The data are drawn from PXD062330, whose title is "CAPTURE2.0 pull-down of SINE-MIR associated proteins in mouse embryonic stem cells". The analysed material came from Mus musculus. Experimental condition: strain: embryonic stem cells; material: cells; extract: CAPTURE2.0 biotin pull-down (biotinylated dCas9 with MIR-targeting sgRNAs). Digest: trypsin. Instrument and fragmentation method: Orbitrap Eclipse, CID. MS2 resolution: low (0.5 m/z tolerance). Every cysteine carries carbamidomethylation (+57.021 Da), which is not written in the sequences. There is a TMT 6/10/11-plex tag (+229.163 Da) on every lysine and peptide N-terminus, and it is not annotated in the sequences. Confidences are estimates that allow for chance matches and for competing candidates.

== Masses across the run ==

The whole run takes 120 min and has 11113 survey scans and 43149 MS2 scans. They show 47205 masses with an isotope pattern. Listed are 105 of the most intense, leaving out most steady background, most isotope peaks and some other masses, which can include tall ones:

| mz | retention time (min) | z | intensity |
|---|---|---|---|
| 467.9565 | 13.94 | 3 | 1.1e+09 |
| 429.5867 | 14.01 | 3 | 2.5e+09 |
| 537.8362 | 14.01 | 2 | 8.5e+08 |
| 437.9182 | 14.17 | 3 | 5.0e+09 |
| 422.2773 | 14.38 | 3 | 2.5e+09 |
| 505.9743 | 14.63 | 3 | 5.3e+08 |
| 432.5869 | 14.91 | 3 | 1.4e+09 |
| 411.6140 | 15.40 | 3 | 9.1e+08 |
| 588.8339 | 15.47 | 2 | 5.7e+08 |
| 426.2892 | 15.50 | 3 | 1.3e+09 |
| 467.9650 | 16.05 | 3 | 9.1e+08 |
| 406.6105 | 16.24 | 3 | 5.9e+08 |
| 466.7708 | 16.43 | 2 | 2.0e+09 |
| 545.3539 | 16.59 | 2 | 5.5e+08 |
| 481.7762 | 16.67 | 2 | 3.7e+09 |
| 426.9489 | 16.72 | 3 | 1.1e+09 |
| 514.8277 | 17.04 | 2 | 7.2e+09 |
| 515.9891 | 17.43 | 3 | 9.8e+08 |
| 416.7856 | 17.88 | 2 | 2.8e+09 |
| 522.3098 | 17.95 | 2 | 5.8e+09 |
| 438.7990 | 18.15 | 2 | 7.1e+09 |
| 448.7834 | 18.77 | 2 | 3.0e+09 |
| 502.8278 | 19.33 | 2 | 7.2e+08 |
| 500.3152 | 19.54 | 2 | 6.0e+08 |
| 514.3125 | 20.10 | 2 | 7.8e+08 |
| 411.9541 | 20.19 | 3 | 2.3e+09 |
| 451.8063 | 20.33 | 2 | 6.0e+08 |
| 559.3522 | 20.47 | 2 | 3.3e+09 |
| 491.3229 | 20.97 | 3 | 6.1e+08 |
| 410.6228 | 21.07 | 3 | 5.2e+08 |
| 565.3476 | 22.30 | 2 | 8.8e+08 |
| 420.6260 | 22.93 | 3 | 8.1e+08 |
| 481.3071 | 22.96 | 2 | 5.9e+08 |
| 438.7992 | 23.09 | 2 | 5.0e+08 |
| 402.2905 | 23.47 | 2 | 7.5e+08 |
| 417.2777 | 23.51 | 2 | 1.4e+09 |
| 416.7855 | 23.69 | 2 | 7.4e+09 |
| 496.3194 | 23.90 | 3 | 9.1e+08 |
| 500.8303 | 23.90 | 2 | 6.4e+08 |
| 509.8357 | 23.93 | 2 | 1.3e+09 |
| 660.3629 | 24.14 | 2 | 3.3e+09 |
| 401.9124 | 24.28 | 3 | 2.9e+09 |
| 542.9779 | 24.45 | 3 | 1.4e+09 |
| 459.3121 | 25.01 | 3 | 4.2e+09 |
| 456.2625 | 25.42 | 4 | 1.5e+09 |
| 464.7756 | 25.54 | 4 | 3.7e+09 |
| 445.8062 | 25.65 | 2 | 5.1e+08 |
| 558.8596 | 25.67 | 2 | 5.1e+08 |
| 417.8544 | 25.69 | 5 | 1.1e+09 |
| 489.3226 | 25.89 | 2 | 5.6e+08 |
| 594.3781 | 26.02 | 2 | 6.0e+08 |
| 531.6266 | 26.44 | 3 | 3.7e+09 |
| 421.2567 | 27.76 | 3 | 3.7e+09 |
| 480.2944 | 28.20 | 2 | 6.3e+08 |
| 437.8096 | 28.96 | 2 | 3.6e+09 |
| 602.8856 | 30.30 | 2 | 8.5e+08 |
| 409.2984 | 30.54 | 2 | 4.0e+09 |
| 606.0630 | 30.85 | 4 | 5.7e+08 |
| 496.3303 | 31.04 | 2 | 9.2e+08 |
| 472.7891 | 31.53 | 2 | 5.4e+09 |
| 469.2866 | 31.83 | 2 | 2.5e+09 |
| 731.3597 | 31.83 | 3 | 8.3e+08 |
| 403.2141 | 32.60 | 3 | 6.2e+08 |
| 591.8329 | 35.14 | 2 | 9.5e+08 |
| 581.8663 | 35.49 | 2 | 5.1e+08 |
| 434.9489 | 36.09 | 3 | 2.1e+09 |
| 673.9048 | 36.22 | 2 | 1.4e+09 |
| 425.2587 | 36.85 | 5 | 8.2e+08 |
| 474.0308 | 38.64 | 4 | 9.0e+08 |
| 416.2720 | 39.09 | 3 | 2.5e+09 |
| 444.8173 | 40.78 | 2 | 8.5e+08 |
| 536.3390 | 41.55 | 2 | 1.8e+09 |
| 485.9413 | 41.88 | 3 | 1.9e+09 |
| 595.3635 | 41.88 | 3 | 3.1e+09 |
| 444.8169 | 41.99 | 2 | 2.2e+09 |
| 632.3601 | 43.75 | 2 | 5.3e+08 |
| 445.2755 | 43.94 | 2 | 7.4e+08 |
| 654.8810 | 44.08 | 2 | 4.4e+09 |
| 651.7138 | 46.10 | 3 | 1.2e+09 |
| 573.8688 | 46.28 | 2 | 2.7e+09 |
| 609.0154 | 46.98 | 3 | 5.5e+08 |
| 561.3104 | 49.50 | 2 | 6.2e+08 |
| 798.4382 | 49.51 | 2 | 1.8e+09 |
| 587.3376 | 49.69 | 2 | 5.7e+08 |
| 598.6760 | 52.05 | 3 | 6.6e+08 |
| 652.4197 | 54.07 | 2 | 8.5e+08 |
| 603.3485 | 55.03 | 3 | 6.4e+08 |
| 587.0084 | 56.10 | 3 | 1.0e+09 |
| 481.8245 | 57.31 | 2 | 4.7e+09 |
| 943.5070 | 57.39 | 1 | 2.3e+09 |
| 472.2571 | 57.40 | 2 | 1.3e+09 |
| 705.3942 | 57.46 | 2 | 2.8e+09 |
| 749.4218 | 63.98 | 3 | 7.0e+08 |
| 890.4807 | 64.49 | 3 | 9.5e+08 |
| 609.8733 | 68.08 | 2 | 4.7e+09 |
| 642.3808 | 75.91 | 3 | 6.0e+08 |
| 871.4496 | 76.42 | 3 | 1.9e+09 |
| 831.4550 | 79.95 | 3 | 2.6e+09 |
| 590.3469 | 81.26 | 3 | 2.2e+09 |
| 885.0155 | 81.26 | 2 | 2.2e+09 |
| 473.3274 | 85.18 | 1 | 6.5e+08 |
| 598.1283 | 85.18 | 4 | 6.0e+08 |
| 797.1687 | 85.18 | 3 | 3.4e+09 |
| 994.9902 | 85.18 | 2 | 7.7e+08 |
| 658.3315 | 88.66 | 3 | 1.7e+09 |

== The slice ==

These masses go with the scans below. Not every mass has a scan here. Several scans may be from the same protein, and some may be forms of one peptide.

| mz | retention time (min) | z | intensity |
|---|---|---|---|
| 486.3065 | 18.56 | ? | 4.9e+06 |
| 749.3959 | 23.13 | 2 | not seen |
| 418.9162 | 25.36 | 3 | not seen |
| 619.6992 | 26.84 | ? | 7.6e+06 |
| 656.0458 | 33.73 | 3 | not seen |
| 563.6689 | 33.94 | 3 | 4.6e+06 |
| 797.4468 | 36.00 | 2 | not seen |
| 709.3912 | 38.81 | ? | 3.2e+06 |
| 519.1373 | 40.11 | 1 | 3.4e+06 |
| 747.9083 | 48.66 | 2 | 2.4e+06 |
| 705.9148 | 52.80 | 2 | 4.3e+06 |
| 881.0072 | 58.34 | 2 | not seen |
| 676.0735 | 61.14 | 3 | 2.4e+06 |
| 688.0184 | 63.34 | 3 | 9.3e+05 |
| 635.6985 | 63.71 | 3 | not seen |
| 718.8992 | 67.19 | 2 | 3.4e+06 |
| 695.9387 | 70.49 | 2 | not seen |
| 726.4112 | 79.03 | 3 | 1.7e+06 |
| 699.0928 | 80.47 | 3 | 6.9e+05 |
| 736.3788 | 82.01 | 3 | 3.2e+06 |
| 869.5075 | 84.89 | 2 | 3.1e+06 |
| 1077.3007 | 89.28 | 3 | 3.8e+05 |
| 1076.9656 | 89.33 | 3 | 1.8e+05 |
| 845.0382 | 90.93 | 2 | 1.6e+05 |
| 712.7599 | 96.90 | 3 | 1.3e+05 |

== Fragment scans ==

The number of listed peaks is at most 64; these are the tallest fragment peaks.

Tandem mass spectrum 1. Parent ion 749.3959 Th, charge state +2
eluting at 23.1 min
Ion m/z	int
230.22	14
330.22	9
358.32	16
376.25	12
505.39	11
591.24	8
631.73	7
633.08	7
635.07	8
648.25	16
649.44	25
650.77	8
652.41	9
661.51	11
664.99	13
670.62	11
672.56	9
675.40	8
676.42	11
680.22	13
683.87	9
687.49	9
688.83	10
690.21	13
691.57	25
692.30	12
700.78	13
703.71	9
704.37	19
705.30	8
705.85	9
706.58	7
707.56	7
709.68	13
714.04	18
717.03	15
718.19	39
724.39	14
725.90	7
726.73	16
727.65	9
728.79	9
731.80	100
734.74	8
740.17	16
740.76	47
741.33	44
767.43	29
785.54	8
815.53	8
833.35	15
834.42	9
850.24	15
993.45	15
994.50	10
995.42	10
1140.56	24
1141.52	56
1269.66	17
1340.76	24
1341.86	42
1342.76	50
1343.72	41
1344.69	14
Top candidate: QFCGQGSQK [firm, 99%]
Assignments: 741.33 (p-17^2), 1140.56 (y8), 704.37 (b4-18), 648.25 (y4 or b3-17), 740.17 (p-18^2), 358.32 (b1 or y1-18), 993.45 (y7), 833.35 (y6), 850.24 (b5), 376.25 (y1), 505.39 (b2), 330.22 (a1), 834.42 (y6 iso1), 815.53 (y6-18), 591.24 (y3)

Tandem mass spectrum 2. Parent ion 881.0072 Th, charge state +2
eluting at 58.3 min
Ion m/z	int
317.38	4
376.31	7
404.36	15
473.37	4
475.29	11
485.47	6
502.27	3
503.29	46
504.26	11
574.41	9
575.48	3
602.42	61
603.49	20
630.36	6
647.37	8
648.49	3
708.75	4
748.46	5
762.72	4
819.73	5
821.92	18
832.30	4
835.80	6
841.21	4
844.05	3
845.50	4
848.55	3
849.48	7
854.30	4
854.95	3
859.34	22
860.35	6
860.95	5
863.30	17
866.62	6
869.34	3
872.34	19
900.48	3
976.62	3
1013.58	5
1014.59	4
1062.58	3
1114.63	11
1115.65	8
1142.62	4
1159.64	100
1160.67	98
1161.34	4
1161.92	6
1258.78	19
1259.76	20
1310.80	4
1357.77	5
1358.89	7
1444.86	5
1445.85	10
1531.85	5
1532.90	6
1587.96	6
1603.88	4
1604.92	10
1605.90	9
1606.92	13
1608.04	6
Top candidate: SSVVPSGGLTPVYIR [firm, 99%]
Assignments: 1159.64 (y11), 602.42 (b4), 503.29 (b3), 603.49 (b4 iso1), 872.34 (p-18^2), 1258.78 (y12), 404.36 (b2), 504.26 (b3 iso1), 475.29 (a3), 1114.63 (b10), 1445.85 (a13), 574.41 (a4), 647.37 (y5), 1115.65 (b10 iso1), 376.31 (a2), 630.36 (y5-17), 1444.86 (y14), 1357.77 (y13), 748.46 (y6), 1013.58 (b9), 1310.80 (b12), 1142.62 (y11-17), 1014.59 (b9 iso1), 1062.58 (y10), 648.49 (y5 iso1)

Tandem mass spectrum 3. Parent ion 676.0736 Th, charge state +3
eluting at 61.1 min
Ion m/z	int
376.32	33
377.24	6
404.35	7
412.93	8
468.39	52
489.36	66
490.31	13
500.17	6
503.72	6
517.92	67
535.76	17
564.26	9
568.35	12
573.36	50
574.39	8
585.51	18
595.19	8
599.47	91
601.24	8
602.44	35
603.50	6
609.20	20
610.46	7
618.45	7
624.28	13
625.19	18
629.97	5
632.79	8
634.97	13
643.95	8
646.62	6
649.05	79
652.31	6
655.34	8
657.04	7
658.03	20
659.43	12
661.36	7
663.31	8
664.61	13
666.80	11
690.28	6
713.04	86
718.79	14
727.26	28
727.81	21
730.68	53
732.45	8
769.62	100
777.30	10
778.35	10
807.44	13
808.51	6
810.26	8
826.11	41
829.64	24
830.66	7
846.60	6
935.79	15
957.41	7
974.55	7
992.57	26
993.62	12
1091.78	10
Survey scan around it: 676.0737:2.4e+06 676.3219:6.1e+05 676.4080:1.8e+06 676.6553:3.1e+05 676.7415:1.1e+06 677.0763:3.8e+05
Top candidate: LTEPHQVYVQILK [firm, 99%]
Assignments: 769.62 (b11^2), 599.47 (b8^2), 713.04 (b10^2), 649.05 (b9^2), 517.92 (b7^2), 489.36 (y2), 730.68 (y4), 468.39 (b6^2), 573.36 (b3), 826.11 (b12^2), 602.44 (y3), 376.32 (y1), 992.57 (y6), 829.64 (y5), 727.81 (y10^2), 585.51 (y3-17), 807.44 (b5), 490.31 (y2 iso1), 993.62 (y6 iso1), 1091.78 (y7), 574.39 (b3 iso1), 610.46 (y8^2), 404.35 (b5^2), 830.66 (y5 iso1), 808.51 (b5 iso1), 603.50 (y3 iso1), 377.24 (y1 iso1), 652.31 (b4-18)

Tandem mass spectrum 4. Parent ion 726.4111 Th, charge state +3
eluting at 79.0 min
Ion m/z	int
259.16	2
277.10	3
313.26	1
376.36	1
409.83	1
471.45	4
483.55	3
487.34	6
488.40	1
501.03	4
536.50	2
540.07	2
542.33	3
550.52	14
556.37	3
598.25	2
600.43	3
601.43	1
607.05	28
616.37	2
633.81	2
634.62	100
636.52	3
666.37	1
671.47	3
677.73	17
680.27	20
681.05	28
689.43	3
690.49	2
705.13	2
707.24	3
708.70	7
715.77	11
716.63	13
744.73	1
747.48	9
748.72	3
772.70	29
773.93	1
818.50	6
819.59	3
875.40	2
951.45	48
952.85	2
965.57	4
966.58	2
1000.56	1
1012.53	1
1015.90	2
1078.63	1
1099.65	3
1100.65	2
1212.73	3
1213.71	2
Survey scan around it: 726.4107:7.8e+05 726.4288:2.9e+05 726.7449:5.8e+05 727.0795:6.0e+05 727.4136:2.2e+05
Top candidate: LNVSQNDVLFALKEE [firm, 99%]
Assignments: 634.62 (y3 or b13^3), 951.45 (b13^2), 772.70 (b12^2), 607.05 (b9^2), 680.27 (b10^2), 550.52 (b8^2), 715.77 (b11^2), 747.48 (y4), 818.50 (y5), 965.57 (y6), 501.03 (b7^2), 556.37 (b3), 671.47 (b10-18^2), 1099.65 (b8), 819.59 (y5 iso1), 1212.73 (b9), 483.55 (y6^2), 277.10 (y2), 1015.90 (b14^2), 259.16 (y2-18), 616.37 (y3-18), 966.58 (y6 iso1), 1100.65 (b8 iso1), 1213.71 (b9 iso1), 1000.56 (b7), 1078.63 (y7)

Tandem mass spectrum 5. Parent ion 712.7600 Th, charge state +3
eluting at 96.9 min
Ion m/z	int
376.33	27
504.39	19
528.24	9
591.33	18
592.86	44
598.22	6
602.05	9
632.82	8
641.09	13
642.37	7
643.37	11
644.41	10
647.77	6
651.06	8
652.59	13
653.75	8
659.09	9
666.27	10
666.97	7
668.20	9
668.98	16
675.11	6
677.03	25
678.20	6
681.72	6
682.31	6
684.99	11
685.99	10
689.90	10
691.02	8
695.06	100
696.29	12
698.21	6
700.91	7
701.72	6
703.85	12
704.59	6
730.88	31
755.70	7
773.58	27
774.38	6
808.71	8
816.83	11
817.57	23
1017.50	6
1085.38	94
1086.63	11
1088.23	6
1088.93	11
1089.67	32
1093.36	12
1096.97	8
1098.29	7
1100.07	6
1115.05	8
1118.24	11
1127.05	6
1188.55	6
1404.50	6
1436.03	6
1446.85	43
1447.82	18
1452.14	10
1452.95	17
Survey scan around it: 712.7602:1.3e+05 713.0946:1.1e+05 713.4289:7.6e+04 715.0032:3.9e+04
Top candidate: LLSVLAQTFTELSQK [good, 90%]
Assignments: 592.86 (b9-18^2), 376.33 (y1), 773.58 (b12^2), 504.39 (y2), 591.33 (y3), 652.59 (b10^2), 643.37 (b10-18^2), 528.24 (b8^2), 602.05 (b9^2), 642.37 (b4), 755.70 (b5), 704.59 (y4)

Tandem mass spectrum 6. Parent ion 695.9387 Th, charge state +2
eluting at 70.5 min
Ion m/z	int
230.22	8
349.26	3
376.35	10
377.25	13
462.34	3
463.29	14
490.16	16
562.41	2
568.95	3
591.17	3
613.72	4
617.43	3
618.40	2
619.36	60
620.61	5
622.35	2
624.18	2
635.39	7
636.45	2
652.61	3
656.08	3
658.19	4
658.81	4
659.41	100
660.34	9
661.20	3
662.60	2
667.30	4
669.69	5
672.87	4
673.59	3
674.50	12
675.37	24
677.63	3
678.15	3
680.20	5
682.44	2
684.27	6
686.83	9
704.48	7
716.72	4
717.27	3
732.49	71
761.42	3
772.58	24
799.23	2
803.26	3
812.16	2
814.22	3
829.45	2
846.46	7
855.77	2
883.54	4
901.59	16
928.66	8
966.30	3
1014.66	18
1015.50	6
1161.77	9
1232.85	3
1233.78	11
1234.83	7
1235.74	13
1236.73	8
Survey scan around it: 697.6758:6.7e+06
Top candidate: FLEIPVSK [firm, 99%]
Assignments: 659.41 (y4), 732.49 (b4), 619.36 (b3), 772.58 (y5), 1014.66 (y7), 901.59 (y6), 490.16 (b2), 463.29 (y2), 377.25 (b1), 376.35 (y1), 686.83 (p-18^2), 660.34 (y4 iso1), 928.66 (b6), 704.48 (a4), 883.54 (y6-18), 349.26 (a1), 462.34 (a2), 562.41 (y3), 829.45 (b5)

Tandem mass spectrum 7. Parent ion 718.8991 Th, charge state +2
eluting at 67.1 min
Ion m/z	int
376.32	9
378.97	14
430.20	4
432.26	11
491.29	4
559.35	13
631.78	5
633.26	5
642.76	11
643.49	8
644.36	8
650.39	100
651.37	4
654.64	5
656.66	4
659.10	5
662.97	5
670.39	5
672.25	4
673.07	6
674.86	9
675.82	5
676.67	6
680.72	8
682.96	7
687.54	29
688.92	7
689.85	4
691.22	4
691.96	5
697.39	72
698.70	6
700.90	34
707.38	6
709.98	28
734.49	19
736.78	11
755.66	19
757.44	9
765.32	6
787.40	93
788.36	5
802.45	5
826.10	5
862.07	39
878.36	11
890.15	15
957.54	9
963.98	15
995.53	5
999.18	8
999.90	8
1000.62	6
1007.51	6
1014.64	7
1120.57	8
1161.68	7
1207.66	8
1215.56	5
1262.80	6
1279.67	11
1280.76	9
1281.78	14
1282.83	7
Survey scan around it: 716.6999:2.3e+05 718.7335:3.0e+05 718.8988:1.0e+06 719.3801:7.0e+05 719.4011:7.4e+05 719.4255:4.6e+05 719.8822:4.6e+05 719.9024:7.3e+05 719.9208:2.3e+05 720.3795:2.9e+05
Top candidate: SLELDGLGFTR [firm, 99%]
Assignments: 650.39 (y6), 787.40 (b5), 709.98 (p-18^2), 559.35 (b3), 878.36 (y8), 957.54 (b7), 1120.57 (y10), 1014.64 (b8), 1161.68 (b9), 1262.80 (b10), 765.32 (y7), 1007.51 (y9), 788.36 (b5 iso1), 633.26 (y6-17), 430.20 (b2), 651.37 (y6 iso1)

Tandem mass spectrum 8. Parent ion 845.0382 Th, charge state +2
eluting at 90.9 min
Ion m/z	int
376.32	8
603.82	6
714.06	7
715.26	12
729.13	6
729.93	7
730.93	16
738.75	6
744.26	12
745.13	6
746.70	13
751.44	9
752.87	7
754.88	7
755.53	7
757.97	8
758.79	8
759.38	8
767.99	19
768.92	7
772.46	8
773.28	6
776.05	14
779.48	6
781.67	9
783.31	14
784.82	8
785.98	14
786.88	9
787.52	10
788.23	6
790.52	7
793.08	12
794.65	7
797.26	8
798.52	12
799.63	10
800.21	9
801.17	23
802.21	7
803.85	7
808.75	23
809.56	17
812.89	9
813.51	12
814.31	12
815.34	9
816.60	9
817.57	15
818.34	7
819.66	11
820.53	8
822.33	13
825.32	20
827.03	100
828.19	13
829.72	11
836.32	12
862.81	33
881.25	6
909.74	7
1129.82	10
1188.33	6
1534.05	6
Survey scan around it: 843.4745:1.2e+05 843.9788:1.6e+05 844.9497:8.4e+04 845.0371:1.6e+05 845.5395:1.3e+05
Top candidate: FLNGLEILLAK [good, 90%]
Assignments: 836.32 (p-18^2), 1129.82 (b8), 376.32 (y1)

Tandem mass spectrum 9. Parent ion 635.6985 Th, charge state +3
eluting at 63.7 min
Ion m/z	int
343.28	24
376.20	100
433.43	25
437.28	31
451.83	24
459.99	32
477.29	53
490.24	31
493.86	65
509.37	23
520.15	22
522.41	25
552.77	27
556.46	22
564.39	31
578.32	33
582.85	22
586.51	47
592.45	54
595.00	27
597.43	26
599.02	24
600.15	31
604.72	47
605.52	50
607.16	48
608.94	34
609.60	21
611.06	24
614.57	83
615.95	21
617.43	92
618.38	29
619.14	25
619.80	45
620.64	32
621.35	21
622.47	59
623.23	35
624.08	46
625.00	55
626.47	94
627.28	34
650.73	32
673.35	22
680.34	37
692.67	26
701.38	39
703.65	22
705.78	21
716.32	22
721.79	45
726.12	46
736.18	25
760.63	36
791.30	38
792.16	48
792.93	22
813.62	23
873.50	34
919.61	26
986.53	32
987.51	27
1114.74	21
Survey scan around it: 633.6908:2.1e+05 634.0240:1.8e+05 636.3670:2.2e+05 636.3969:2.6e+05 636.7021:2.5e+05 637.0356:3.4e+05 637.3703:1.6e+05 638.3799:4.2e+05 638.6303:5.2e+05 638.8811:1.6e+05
Top candidate: VGQFVLIQGEDNK [firm, 99%]
Assignments: 376.20 (y1), 493.86 (b7^2), 605.52 (y3), 586.51 (b9^2), 791.30 (y5), 760.63 (y11^2), 873.50 (b6), 986.53 (b7), 650.73 (b10^2), 490.24 (y2), 437.28 (b6^2), 919.61 (y6), 716.32 (y4-18), 1114.74 (b8)

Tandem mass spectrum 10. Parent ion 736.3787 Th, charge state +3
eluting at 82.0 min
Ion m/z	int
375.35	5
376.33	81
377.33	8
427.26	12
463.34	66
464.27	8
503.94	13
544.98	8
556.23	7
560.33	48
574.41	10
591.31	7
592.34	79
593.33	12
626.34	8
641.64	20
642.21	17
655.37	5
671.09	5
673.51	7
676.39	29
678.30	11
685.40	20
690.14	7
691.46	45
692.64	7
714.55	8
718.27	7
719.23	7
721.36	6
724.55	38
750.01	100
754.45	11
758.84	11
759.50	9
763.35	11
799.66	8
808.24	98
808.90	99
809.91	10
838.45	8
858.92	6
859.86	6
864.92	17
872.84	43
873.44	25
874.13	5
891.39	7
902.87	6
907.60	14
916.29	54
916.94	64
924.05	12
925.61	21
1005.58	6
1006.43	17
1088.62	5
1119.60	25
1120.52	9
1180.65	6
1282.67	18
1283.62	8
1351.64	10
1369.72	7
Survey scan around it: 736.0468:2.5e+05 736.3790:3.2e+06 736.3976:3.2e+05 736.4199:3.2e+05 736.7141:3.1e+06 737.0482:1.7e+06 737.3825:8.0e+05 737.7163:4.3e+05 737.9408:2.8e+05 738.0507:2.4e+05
Top candidate: EQEFQDIYSFVESK [firm, 99%]
Assignments: 750.01 (b10-18^2), 808.90 (b11^2), 376.33 (y1), 592.34 (y3), 463.34 (y2), 916.29 (b13^2 or y13-18^2), 560.33 (b7^2), 691.46 (y4), 872.84 (b12^2), 676.39 (b9-18^2), 1119.60 (b7), 925.61 (y6), 685.40 (b9^2), 1282.67 (b8), 1006.43 (b6), 642.21 (b8^2), 907.60 (b13-18^2 or y6-18), 503.94 (b6^2), 593.33 (y3 iso1), 763.35 (b4), 758.84 (b10^2), 1351.64 (b9-18), 574.41 (y3-18), 1120.52 (b7 iso1), 838.45 (y5), 377.33 (y1 iso1), 464.27 (y2 iso1), 544.98 (y7^2), 1283.62 (b8 iso1), 799.66 (b11-18^2), 1369.72 (b9), 673.51 (y4-18), 891.39 (b5), 692.64 (y4 iso1), 1088.62 (y7)

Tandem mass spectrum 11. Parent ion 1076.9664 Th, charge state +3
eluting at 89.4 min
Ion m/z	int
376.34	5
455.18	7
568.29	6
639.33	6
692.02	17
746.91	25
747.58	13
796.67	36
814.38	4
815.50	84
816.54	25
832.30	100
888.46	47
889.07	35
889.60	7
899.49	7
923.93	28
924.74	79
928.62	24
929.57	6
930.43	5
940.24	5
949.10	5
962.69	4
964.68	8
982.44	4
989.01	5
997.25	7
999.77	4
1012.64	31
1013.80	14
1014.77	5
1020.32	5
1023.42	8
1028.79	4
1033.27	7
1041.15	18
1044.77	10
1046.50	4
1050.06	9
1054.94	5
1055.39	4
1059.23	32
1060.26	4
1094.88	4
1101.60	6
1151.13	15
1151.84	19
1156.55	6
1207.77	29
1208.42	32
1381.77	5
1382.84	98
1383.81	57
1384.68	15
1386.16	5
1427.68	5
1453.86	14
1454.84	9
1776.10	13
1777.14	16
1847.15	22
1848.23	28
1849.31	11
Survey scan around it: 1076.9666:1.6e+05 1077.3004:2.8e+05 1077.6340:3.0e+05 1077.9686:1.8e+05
Top candidate: INVETIIGPVQVVALAPEEVIPVDQK [good, 90%]
Assignments: 832.30 (b14^2), 1382.84 (y10), 815.50 (y5), 1383.81 (y10 iso1), 888.46 (b15^2), 796.67 (b13^2), 1012.64 (b7), 1207.77 (b21^2), 923.93 (b16^2), 1848.23 (b16 iso1), 816.54 (y5 iso1), 746.91 (b12^2), 928.62 (y6), 1847.15 (b16), 692.02 (y10^2), 1777.14 (b15 iso1), 1151.13 (b20^2), 1013.80 (b7 iso1), 1453.86 (y11), 1776.10 (b15), 1454.84 (y11 iso1), 899.49 (b6), 929.57 (y6 iso1), 1101.60 (b19^2), 376.34 (y1)

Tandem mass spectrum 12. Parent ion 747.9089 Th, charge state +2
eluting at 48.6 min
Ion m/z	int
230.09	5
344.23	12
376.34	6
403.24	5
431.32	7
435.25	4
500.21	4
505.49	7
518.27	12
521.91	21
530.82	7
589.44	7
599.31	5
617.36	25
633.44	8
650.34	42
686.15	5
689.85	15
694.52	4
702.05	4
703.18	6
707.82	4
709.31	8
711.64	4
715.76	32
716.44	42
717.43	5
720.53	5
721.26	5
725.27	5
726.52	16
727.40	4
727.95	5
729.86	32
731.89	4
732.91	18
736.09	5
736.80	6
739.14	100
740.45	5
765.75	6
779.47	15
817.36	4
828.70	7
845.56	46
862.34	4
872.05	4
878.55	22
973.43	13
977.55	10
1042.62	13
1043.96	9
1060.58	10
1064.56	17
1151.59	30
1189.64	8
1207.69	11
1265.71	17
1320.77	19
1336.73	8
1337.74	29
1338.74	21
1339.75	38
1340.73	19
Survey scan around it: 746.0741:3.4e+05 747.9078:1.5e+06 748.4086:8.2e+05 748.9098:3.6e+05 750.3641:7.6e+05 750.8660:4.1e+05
Top candidate: NSSVVEQSFLR [firm, 99%]
Assignments: 739.14 (p-18^2), 845.56 (b6), 650.34 (y5), 716.44 (b5), 1151.59 (y10), 617.36 (b4), 878.55 (y7), 1320.77 (b10), 1064.56 (y9), 779.47 (y6), 973.43 (b7), 1042.62 (b8-18), 518.27 (b3), 344.23 (b1), 1207.69 (b9), 1060.58 (b8), 977.55 (y8), 633.44 (y5-17), 1189.64 (b9-18), 589.44 (a4), 431.32 (b2), 403.24 (a2), 717.43 (b5 iso1), 599.31 (b4-18), 435.25 (y3), 500.21 (b3-18)

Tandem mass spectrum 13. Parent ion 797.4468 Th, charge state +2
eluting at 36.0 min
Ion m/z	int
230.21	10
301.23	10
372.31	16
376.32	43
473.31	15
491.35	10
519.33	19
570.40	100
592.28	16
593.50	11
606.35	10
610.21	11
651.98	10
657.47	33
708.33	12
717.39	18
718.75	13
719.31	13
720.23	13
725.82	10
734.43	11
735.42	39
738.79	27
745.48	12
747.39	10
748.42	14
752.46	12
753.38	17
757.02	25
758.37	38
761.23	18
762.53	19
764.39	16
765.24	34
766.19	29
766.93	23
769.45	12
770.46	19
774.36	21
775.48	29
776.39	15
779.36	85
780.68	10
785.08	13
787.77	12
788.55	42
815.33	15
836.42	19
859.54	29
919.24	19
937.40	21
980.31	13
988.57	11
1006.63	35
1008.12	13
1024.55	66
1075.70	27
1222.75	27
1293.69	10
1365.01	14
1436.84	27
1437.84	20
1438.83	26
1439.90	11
Top candidate: AAFSETTSPPK [firm, 99%]
Assignments: 570.40 (y3), 1024.55 (b8), 376.32 (y1), 788.55 (p-18^2), 735.42 (b5), 758.37 (y5), 1006.63 (b8-18), 657.47 (y4), 859.54 (y6), 1075.70 (y8), 1222.75 (y9), 937.40 (b7), 836.42 (b6), 519.33 (b3), 717.39 (b5-18), 372.31 (b2), 473.31 (y2), 988.57 (y7), 1293.69 (y10), 491.35 (a3), 301.23 (b1), 606.35 (b4)

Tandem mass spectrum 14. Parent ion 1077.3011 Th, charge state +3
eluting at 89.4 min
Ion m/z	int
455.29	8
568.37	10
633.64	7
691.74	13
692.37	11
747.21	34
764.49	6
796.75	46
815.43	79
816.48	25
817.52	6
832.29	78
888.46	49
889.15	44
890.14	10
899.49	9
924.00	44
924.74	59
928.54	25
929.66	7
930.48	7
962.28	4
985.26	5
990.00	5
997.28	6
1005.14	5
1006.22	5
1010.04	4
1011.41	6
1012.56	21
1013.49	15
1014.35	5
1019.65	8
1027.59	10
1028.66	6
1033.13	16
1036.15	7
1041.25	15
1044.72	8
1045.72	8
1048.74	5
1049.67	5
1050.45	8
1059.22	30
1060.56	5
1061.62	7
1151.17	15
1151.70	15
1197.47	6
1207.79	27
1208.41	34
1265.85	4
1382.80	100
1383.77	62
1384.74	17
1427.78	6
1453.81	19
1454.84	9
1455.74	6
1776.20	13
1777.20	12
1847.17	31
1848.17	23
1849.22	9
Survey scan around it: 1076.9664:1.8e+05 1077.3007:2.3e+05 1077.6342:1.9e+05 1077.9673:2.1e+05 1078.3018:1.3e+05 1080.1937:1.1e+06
Top candidate: INVETIIGPVQVVALAPEEVIPVDQK at M+1 [good, 90%]
Assignments: 1382.80 (y10), 815.43 (y5), 832.29 (b14^2), 1383.77 (y10 iso1), 888.46 (b15^2), 796.75 (b13^2), 924.00 (b16^2), 747.21 (b12^2), 1847.17 (b16), 1207.79 (b21^2), 928.54 (y6), 816.48 (y5 iso1), 1848.17 (b16 iso1), 1012.56 (b7), 1453.81 (y11), 1013.49 (b7 iso1), 1151.17 (b20^2), 1776.20 (b15), 1777.20 (b15 iso1), 692.37 (y10^2), 1027.59 (y7), 899.49 (b6), 1454.84 (y11 iso1), 929.66 (y6 iso1), 1028.66 (y7 iso1), 1427.78 (b25^2), 1265.85 (b10)

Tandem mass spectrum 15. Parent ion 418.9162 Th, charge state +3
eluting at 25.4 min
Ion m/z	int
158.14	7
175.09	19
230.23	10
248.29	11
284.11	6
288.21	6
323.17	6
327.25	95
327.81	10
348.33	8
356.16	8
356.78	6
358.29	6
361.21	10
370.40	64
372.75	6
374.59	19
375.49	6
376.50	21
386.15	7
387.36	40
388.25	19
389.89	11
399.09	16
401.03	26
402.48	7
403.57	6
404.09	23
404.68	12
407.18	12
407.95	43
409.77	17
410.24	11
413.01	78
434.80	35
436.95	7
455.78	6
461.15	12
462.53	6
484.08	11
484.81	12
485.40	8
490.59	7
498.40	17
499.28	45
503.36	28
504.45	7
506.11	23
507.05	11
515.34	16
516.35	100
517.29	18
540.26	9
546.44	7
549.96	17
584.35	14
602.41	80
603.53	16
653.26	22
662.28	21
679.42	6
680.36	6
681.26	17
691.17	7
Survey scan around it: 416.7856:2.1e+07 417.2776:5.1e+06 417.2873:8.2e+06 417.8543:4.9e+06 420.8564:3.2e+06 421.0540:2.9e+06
Top candidate: TATVHEVIR [firm, 99%]
Assignments: 516.35 (y4), 327.25 (y5^2), 602.41 (b4), 413.01 (p-18^3), 370.40 (b5^2), 387.36 (y3), 434.80 (b6^2), 503.36 (b3), 175.09 (y1), 517.29 (y4 iso1), 603.53 (b4 iso1), 584.35 (b4-18), 485.40 (b3-18), 158.14 (y1-17), 504.45 (b3 iso1), 288.21 (y2)

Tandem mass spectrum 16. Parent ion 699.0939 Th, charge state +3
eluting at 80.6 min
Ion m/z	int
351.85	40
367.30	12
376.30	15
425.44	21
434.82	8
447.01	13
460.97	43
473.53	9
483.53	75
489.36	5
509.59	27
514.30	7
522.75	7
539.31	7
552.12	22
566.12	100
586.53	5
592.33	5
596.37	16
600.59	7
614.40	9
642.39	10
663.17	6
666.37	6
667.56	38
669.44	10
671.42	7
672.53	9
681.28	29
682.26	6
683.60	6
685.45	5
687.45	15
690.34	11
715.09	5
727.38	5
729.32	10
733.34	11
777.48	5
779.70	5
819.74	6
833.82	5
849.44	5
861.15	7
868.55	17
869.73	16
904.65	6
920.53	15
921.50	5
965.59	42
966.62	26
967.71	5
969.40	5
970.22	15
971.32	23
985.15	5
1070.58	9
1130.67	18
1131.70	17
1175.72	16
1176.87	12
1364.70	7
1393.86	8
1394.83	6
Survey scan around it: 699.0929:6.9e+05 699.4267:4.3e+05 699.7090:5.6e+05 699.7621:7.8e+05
Top candidate: KDFAPLPPEVLAALR [firm, 99%]
Assignments: 566.12 (b6^2), 483.53 (y9^2), 460.97 (b4^2), 965.59 (y9), 351.85 (b2^2), 509.59 (b5^2), 966.62 (y9 iso1), 425.44 (b3^2), 1130.67 (b6), 868.55 (y8), 1175.72 (y11), 920.53 (b4), 1176.87 (y11 iso1), 642.39 (y6), 614.40 (b7^2), 1393.86 (y13), 434.82 (y8^2), 1394.83 (y13 iso1), 904.65 (b13^2), 663.17 (b8^2), 727.38 (b9^2), 921.50 (b4 iso1), 685.45 (b2-17), 849.44 (b3)

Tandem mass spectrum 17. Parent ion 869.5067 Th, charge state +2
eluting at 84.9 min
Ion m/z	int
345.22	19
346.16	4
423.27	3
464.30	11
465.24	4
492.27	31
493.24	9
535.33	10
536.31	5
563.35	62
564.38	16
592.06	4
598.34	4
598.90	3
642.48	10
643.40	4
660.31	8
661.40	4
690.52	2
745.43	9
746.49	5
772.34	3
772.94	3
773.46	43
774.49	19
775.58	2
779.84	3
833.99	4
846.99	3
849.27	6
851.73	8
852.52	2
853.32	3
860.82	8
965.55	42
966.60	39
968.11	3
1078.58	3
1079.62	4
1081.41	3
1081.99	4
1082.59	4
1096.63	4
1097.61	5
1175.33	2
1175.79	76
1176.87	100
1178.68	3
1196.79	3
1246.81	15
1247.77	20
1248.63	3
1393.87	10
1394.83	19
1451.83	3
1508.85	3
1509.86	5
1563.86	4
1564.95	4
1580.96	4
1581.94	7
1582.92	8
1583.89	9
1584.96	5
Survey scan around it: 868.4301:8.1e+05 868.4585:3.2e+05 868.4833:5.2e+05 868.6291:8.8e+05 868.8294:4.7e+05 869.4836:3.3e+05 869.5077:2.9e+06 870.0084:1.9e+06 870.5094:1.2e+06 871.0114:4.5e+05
Against scan 16, the neutral mass is about 357.26 Da lighter. Shared peaks include that scan's y6, y9, y11 and y13. Moved by the same mass: that scan's b3 to 492.27 (b2 here), b4 to 563.35 (b3 here), b6 to 773.46 (b5 here).
Top candidate: DFAPLPPEVLAALR [firm, 99%]
Assignments: 1175.79 (y11), 563.35 (b3), 773.46 (b5), 965.55 (y9), 492.27 (b2), 774.49 (b5 iso1), 345.22 (b1), 564.38 (b3 iso1), 1246.81 (y12), 464.30 (a2), 535.33 (a3), 1393.87 (y13), 642.48 (y6), 745.43 (a5), 493.24 (b2 iso1), 660.31 (b4), 1096.63 (b8), 1564.95 (b13 iso1), 1079.62 (b8-17), 661.40 (b4 iso1), 1563.86 (b13), 1178.68 (b9-17), 1078.58 (b8-18)

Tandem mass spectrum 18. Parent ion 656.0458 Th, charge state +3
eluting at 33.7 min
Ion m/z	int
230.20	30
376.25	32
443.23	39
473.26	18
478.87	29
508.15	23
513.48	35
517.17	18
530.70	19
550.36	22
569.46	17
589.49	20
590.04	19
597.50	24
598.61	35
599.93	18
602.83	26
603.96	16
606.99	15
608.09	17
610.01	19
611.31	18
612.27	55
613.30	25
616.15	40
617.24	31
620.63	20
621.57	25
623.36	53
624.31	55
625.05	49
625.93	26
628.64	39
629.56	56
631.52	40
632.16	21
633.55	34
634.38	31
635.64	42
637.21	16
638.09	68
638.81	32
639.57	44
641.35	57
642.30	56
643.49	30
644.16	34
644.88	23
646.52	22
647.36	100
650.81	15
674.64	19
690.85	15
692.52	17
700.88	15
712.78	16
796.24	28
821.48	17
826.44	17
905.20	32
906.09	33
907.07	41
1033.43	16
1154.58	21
Top candidate: SQLQQAAALNAQHK [good, 90%]
Assignments: 641.35 (y3), 623.36 (y3-18), 513.48 (y2), 376.25 (y1), 478.87 (b7^2), 508.15 (y12^3), 826.44 (y5)

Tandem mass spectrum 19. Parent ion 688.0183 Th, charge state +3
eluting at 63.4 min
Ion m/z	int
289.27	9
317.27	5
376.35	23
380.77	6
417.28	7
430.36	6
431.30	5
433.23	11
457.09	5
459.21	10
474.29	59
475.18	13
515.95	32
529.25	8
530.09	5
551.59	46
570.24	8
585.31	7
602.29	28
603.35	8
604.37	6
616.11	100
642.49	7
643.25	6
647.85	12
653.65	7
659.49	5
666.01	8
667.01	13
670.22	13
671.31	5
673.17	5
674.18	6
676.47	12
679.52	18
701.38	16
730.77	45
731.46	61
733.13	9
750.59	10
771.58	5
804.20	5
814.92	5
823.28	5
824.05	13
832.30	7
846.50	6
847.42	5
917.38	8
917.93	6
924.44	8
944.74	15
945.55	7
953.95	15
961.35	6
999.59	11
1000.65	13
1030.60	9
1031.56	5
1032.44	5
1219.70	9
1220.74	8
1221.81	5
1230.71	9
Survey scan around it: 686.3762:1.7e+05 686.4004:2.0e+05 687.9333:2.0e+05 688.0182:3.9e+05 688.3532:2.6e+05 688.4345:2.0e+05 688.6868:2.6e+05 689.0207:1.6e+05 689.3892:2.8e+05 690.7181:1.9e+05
Top candidate: TSQEELLAEMVQGQNR [firm, 99%]
Assignments: 616.11 (b9^2), 474.29 (y4), 551.59 (b8^2), 730.77 (b11^2), 515.95 (b7^2), 602.29 (y5), 701.38 (y6), 944.74 (b15^2), 475.18 (y4 iso1), 1230.71 (b9), 1030.60 (b7), 289.27 (y2), 529.25 (b3-17), 603.35 (y5 iso1), 917.38 (b6), 417.28 (y3), 832.30 (y7), 585.31 (y5-17), 961.35 (y8), 1032.44 (y9), 1031.56 (b7 iso1)

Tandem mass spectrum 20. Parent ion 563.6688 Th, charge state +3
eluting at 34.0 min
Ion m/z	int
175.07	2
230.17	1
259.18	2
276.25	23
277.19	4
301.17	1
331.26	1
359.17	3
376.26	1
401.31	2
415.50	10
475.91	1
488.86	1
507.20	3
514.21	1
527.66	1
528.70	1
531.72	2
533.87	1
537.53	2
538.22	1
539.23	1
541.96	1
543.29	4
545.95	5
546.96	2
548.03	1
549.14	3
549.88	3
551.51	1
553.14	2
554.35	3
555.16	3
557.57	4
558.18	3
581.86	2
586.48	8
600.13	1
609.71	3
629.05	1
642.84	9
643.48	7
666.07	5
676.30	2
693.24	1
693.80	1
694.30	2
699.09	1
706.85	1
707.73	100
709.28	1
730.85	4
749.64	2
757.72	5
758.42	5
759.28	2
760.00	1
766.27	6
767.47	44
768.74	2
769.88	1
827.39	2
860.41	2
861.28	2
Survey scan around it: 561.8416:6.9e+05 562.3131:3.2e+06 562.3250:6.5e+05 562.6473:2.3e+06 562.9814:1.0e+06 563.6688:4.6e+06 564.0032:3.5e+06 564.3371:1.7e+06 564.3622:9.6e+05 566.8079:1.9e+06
Top candidate: EIKPSSALETR [firm, 99%]
Assignments: 707.73 (b9^2), 276.25 (y2), 415.50 (b3^2), 642.84 (b8^2), 586.48 (b7^2), 666.07 (y10^2), 359.17 (b1)

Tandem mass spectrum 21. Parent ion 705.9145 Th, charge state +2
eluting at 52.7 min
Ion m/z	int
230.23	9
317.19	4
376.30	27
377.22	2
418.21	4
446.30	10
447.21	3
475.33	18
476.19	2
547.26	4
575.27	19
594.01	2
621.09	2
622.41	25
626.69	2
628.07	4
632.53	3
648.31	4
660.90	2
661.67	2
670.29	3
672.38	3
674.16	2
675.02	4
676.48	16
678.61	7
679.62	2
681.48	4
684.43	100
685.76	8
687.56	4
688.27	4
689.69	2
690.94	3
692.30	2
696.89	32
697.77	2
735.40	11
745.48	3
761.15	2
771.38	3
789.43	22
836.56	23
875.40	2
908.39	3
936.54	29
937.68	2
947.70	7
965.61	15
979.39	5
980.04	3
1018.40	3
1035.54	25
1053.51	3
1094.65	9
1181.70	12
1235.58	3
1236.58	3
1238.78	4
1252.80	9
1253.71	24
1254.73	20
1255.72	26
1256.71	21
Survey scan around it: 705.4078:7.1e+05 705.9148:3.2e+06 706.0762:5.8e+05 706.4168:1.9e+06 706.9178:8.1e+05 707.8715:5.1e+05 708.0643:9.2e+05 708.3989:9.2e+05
Top candidate: SEETLFVK [firm, 99%]
Assignments: 696.89 (p-18^2), 936.54 (b6), 376.30 (y1), 622.41 (y3), 1035.54 (b7), 836.56 (y5), 789.43 (b5), 575.27 (b3), 475.33 (y2), 676.48 (b4), 965.61 (y6), 735.40 (y4), 446.30 (b2), 1094.65 (y7), 547.26 (a3), 317.19 (b1), 418.21 (a2), 648.31 (a4), 771.38 (b5-18), 447.21 (b2 iso1), 377.22 (y1 iso1), 937.68 (b6 iso1), 476.19 (y2 iso1)

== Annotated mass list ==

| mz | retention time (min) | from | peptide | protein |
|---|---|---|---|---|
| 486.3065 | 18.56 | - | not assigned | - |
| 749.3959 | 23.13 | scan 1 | QFCGQGSQK | Orc1 |
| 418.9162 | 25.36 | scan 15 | TATVHEVIR | Orc1 |
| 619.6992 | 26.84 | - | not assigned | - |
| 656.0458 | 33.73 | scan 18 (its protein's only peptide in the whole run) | SQLQQAAALNAQHK | Ess2 (rests on one peptide) |
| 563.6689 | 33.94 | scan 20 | EIKPSSALETR | Orc1 |
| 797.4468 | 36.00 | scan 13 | AAFSETTSPPK | Orc1 |
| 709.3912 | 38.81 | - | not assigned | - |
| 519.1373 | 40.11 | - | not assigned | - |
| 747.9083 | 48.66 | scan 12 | NSSVVEQSFLR | Orc1 |
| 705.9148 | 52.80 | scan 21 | SEETLFVK | Orc1 |
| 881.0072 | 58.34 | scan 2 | SSVVPSGGLTPVYIR | Orc1 |
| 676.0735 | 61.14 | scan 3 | LTEPHQVYVQILK | Orc1 |
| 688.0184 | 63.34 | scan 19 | TSQEELLAEMVQGQNR | Zc3h14 |
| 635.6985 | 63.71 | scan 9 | VGQFVLIQGEDNK | Orc1 |
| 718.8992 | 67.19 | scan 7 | SLELDGLGFTR | Orc1 |
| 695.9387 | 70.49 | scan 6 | FLEIPVSK | Orc1 |
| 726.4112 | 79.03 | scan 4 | LNVSQNDVLFALKEE | Orc1 |
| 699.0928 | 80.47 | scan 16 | KDFAPLPPEVLAALR | Orc1 |
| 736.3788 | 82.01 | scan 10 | EQEFQDIYSFVESK | Orc1 |
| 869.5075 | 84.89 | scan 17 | DFAPLPPEVLAALR | Orc1 |
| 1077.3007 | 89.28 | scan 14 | INVETIIGPVQVVALAPEEVIPVDQK at M+1 | Orc1 |
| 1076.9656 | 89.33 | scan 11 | INVETIIGPVQVVALAPEEVIPVDQK | Orc1 |
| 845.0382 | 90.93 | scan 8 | FLNGLEILLAK | Mdn1 |
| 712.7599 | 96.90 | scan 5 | LLSVLAQTFTELSQK | Mdn1 |

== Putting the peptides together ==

- Scans 1, 2, 3, 4, 6, 7, 9, 10, 11, 12, 13, 14, 15, 16, 17, 20 and 21: 16 peptides of Origin recognition complex subunit 1 (Orc1, Q9Z1N2). These scans cover residues 48-60, 91-98, 123-156, 162-176, 234-244, 269-279, 286-296, 340-354, 487-500, 520-528, 552-564, 583-591, 748-758 and 826-840 of its 840 residues.
- Scans 5 and 8: 2 peptides of Midasin (Mdn1, A2ANY6). These scans cover residues 3764-3774 and 4634-4648 of its 5589 residues.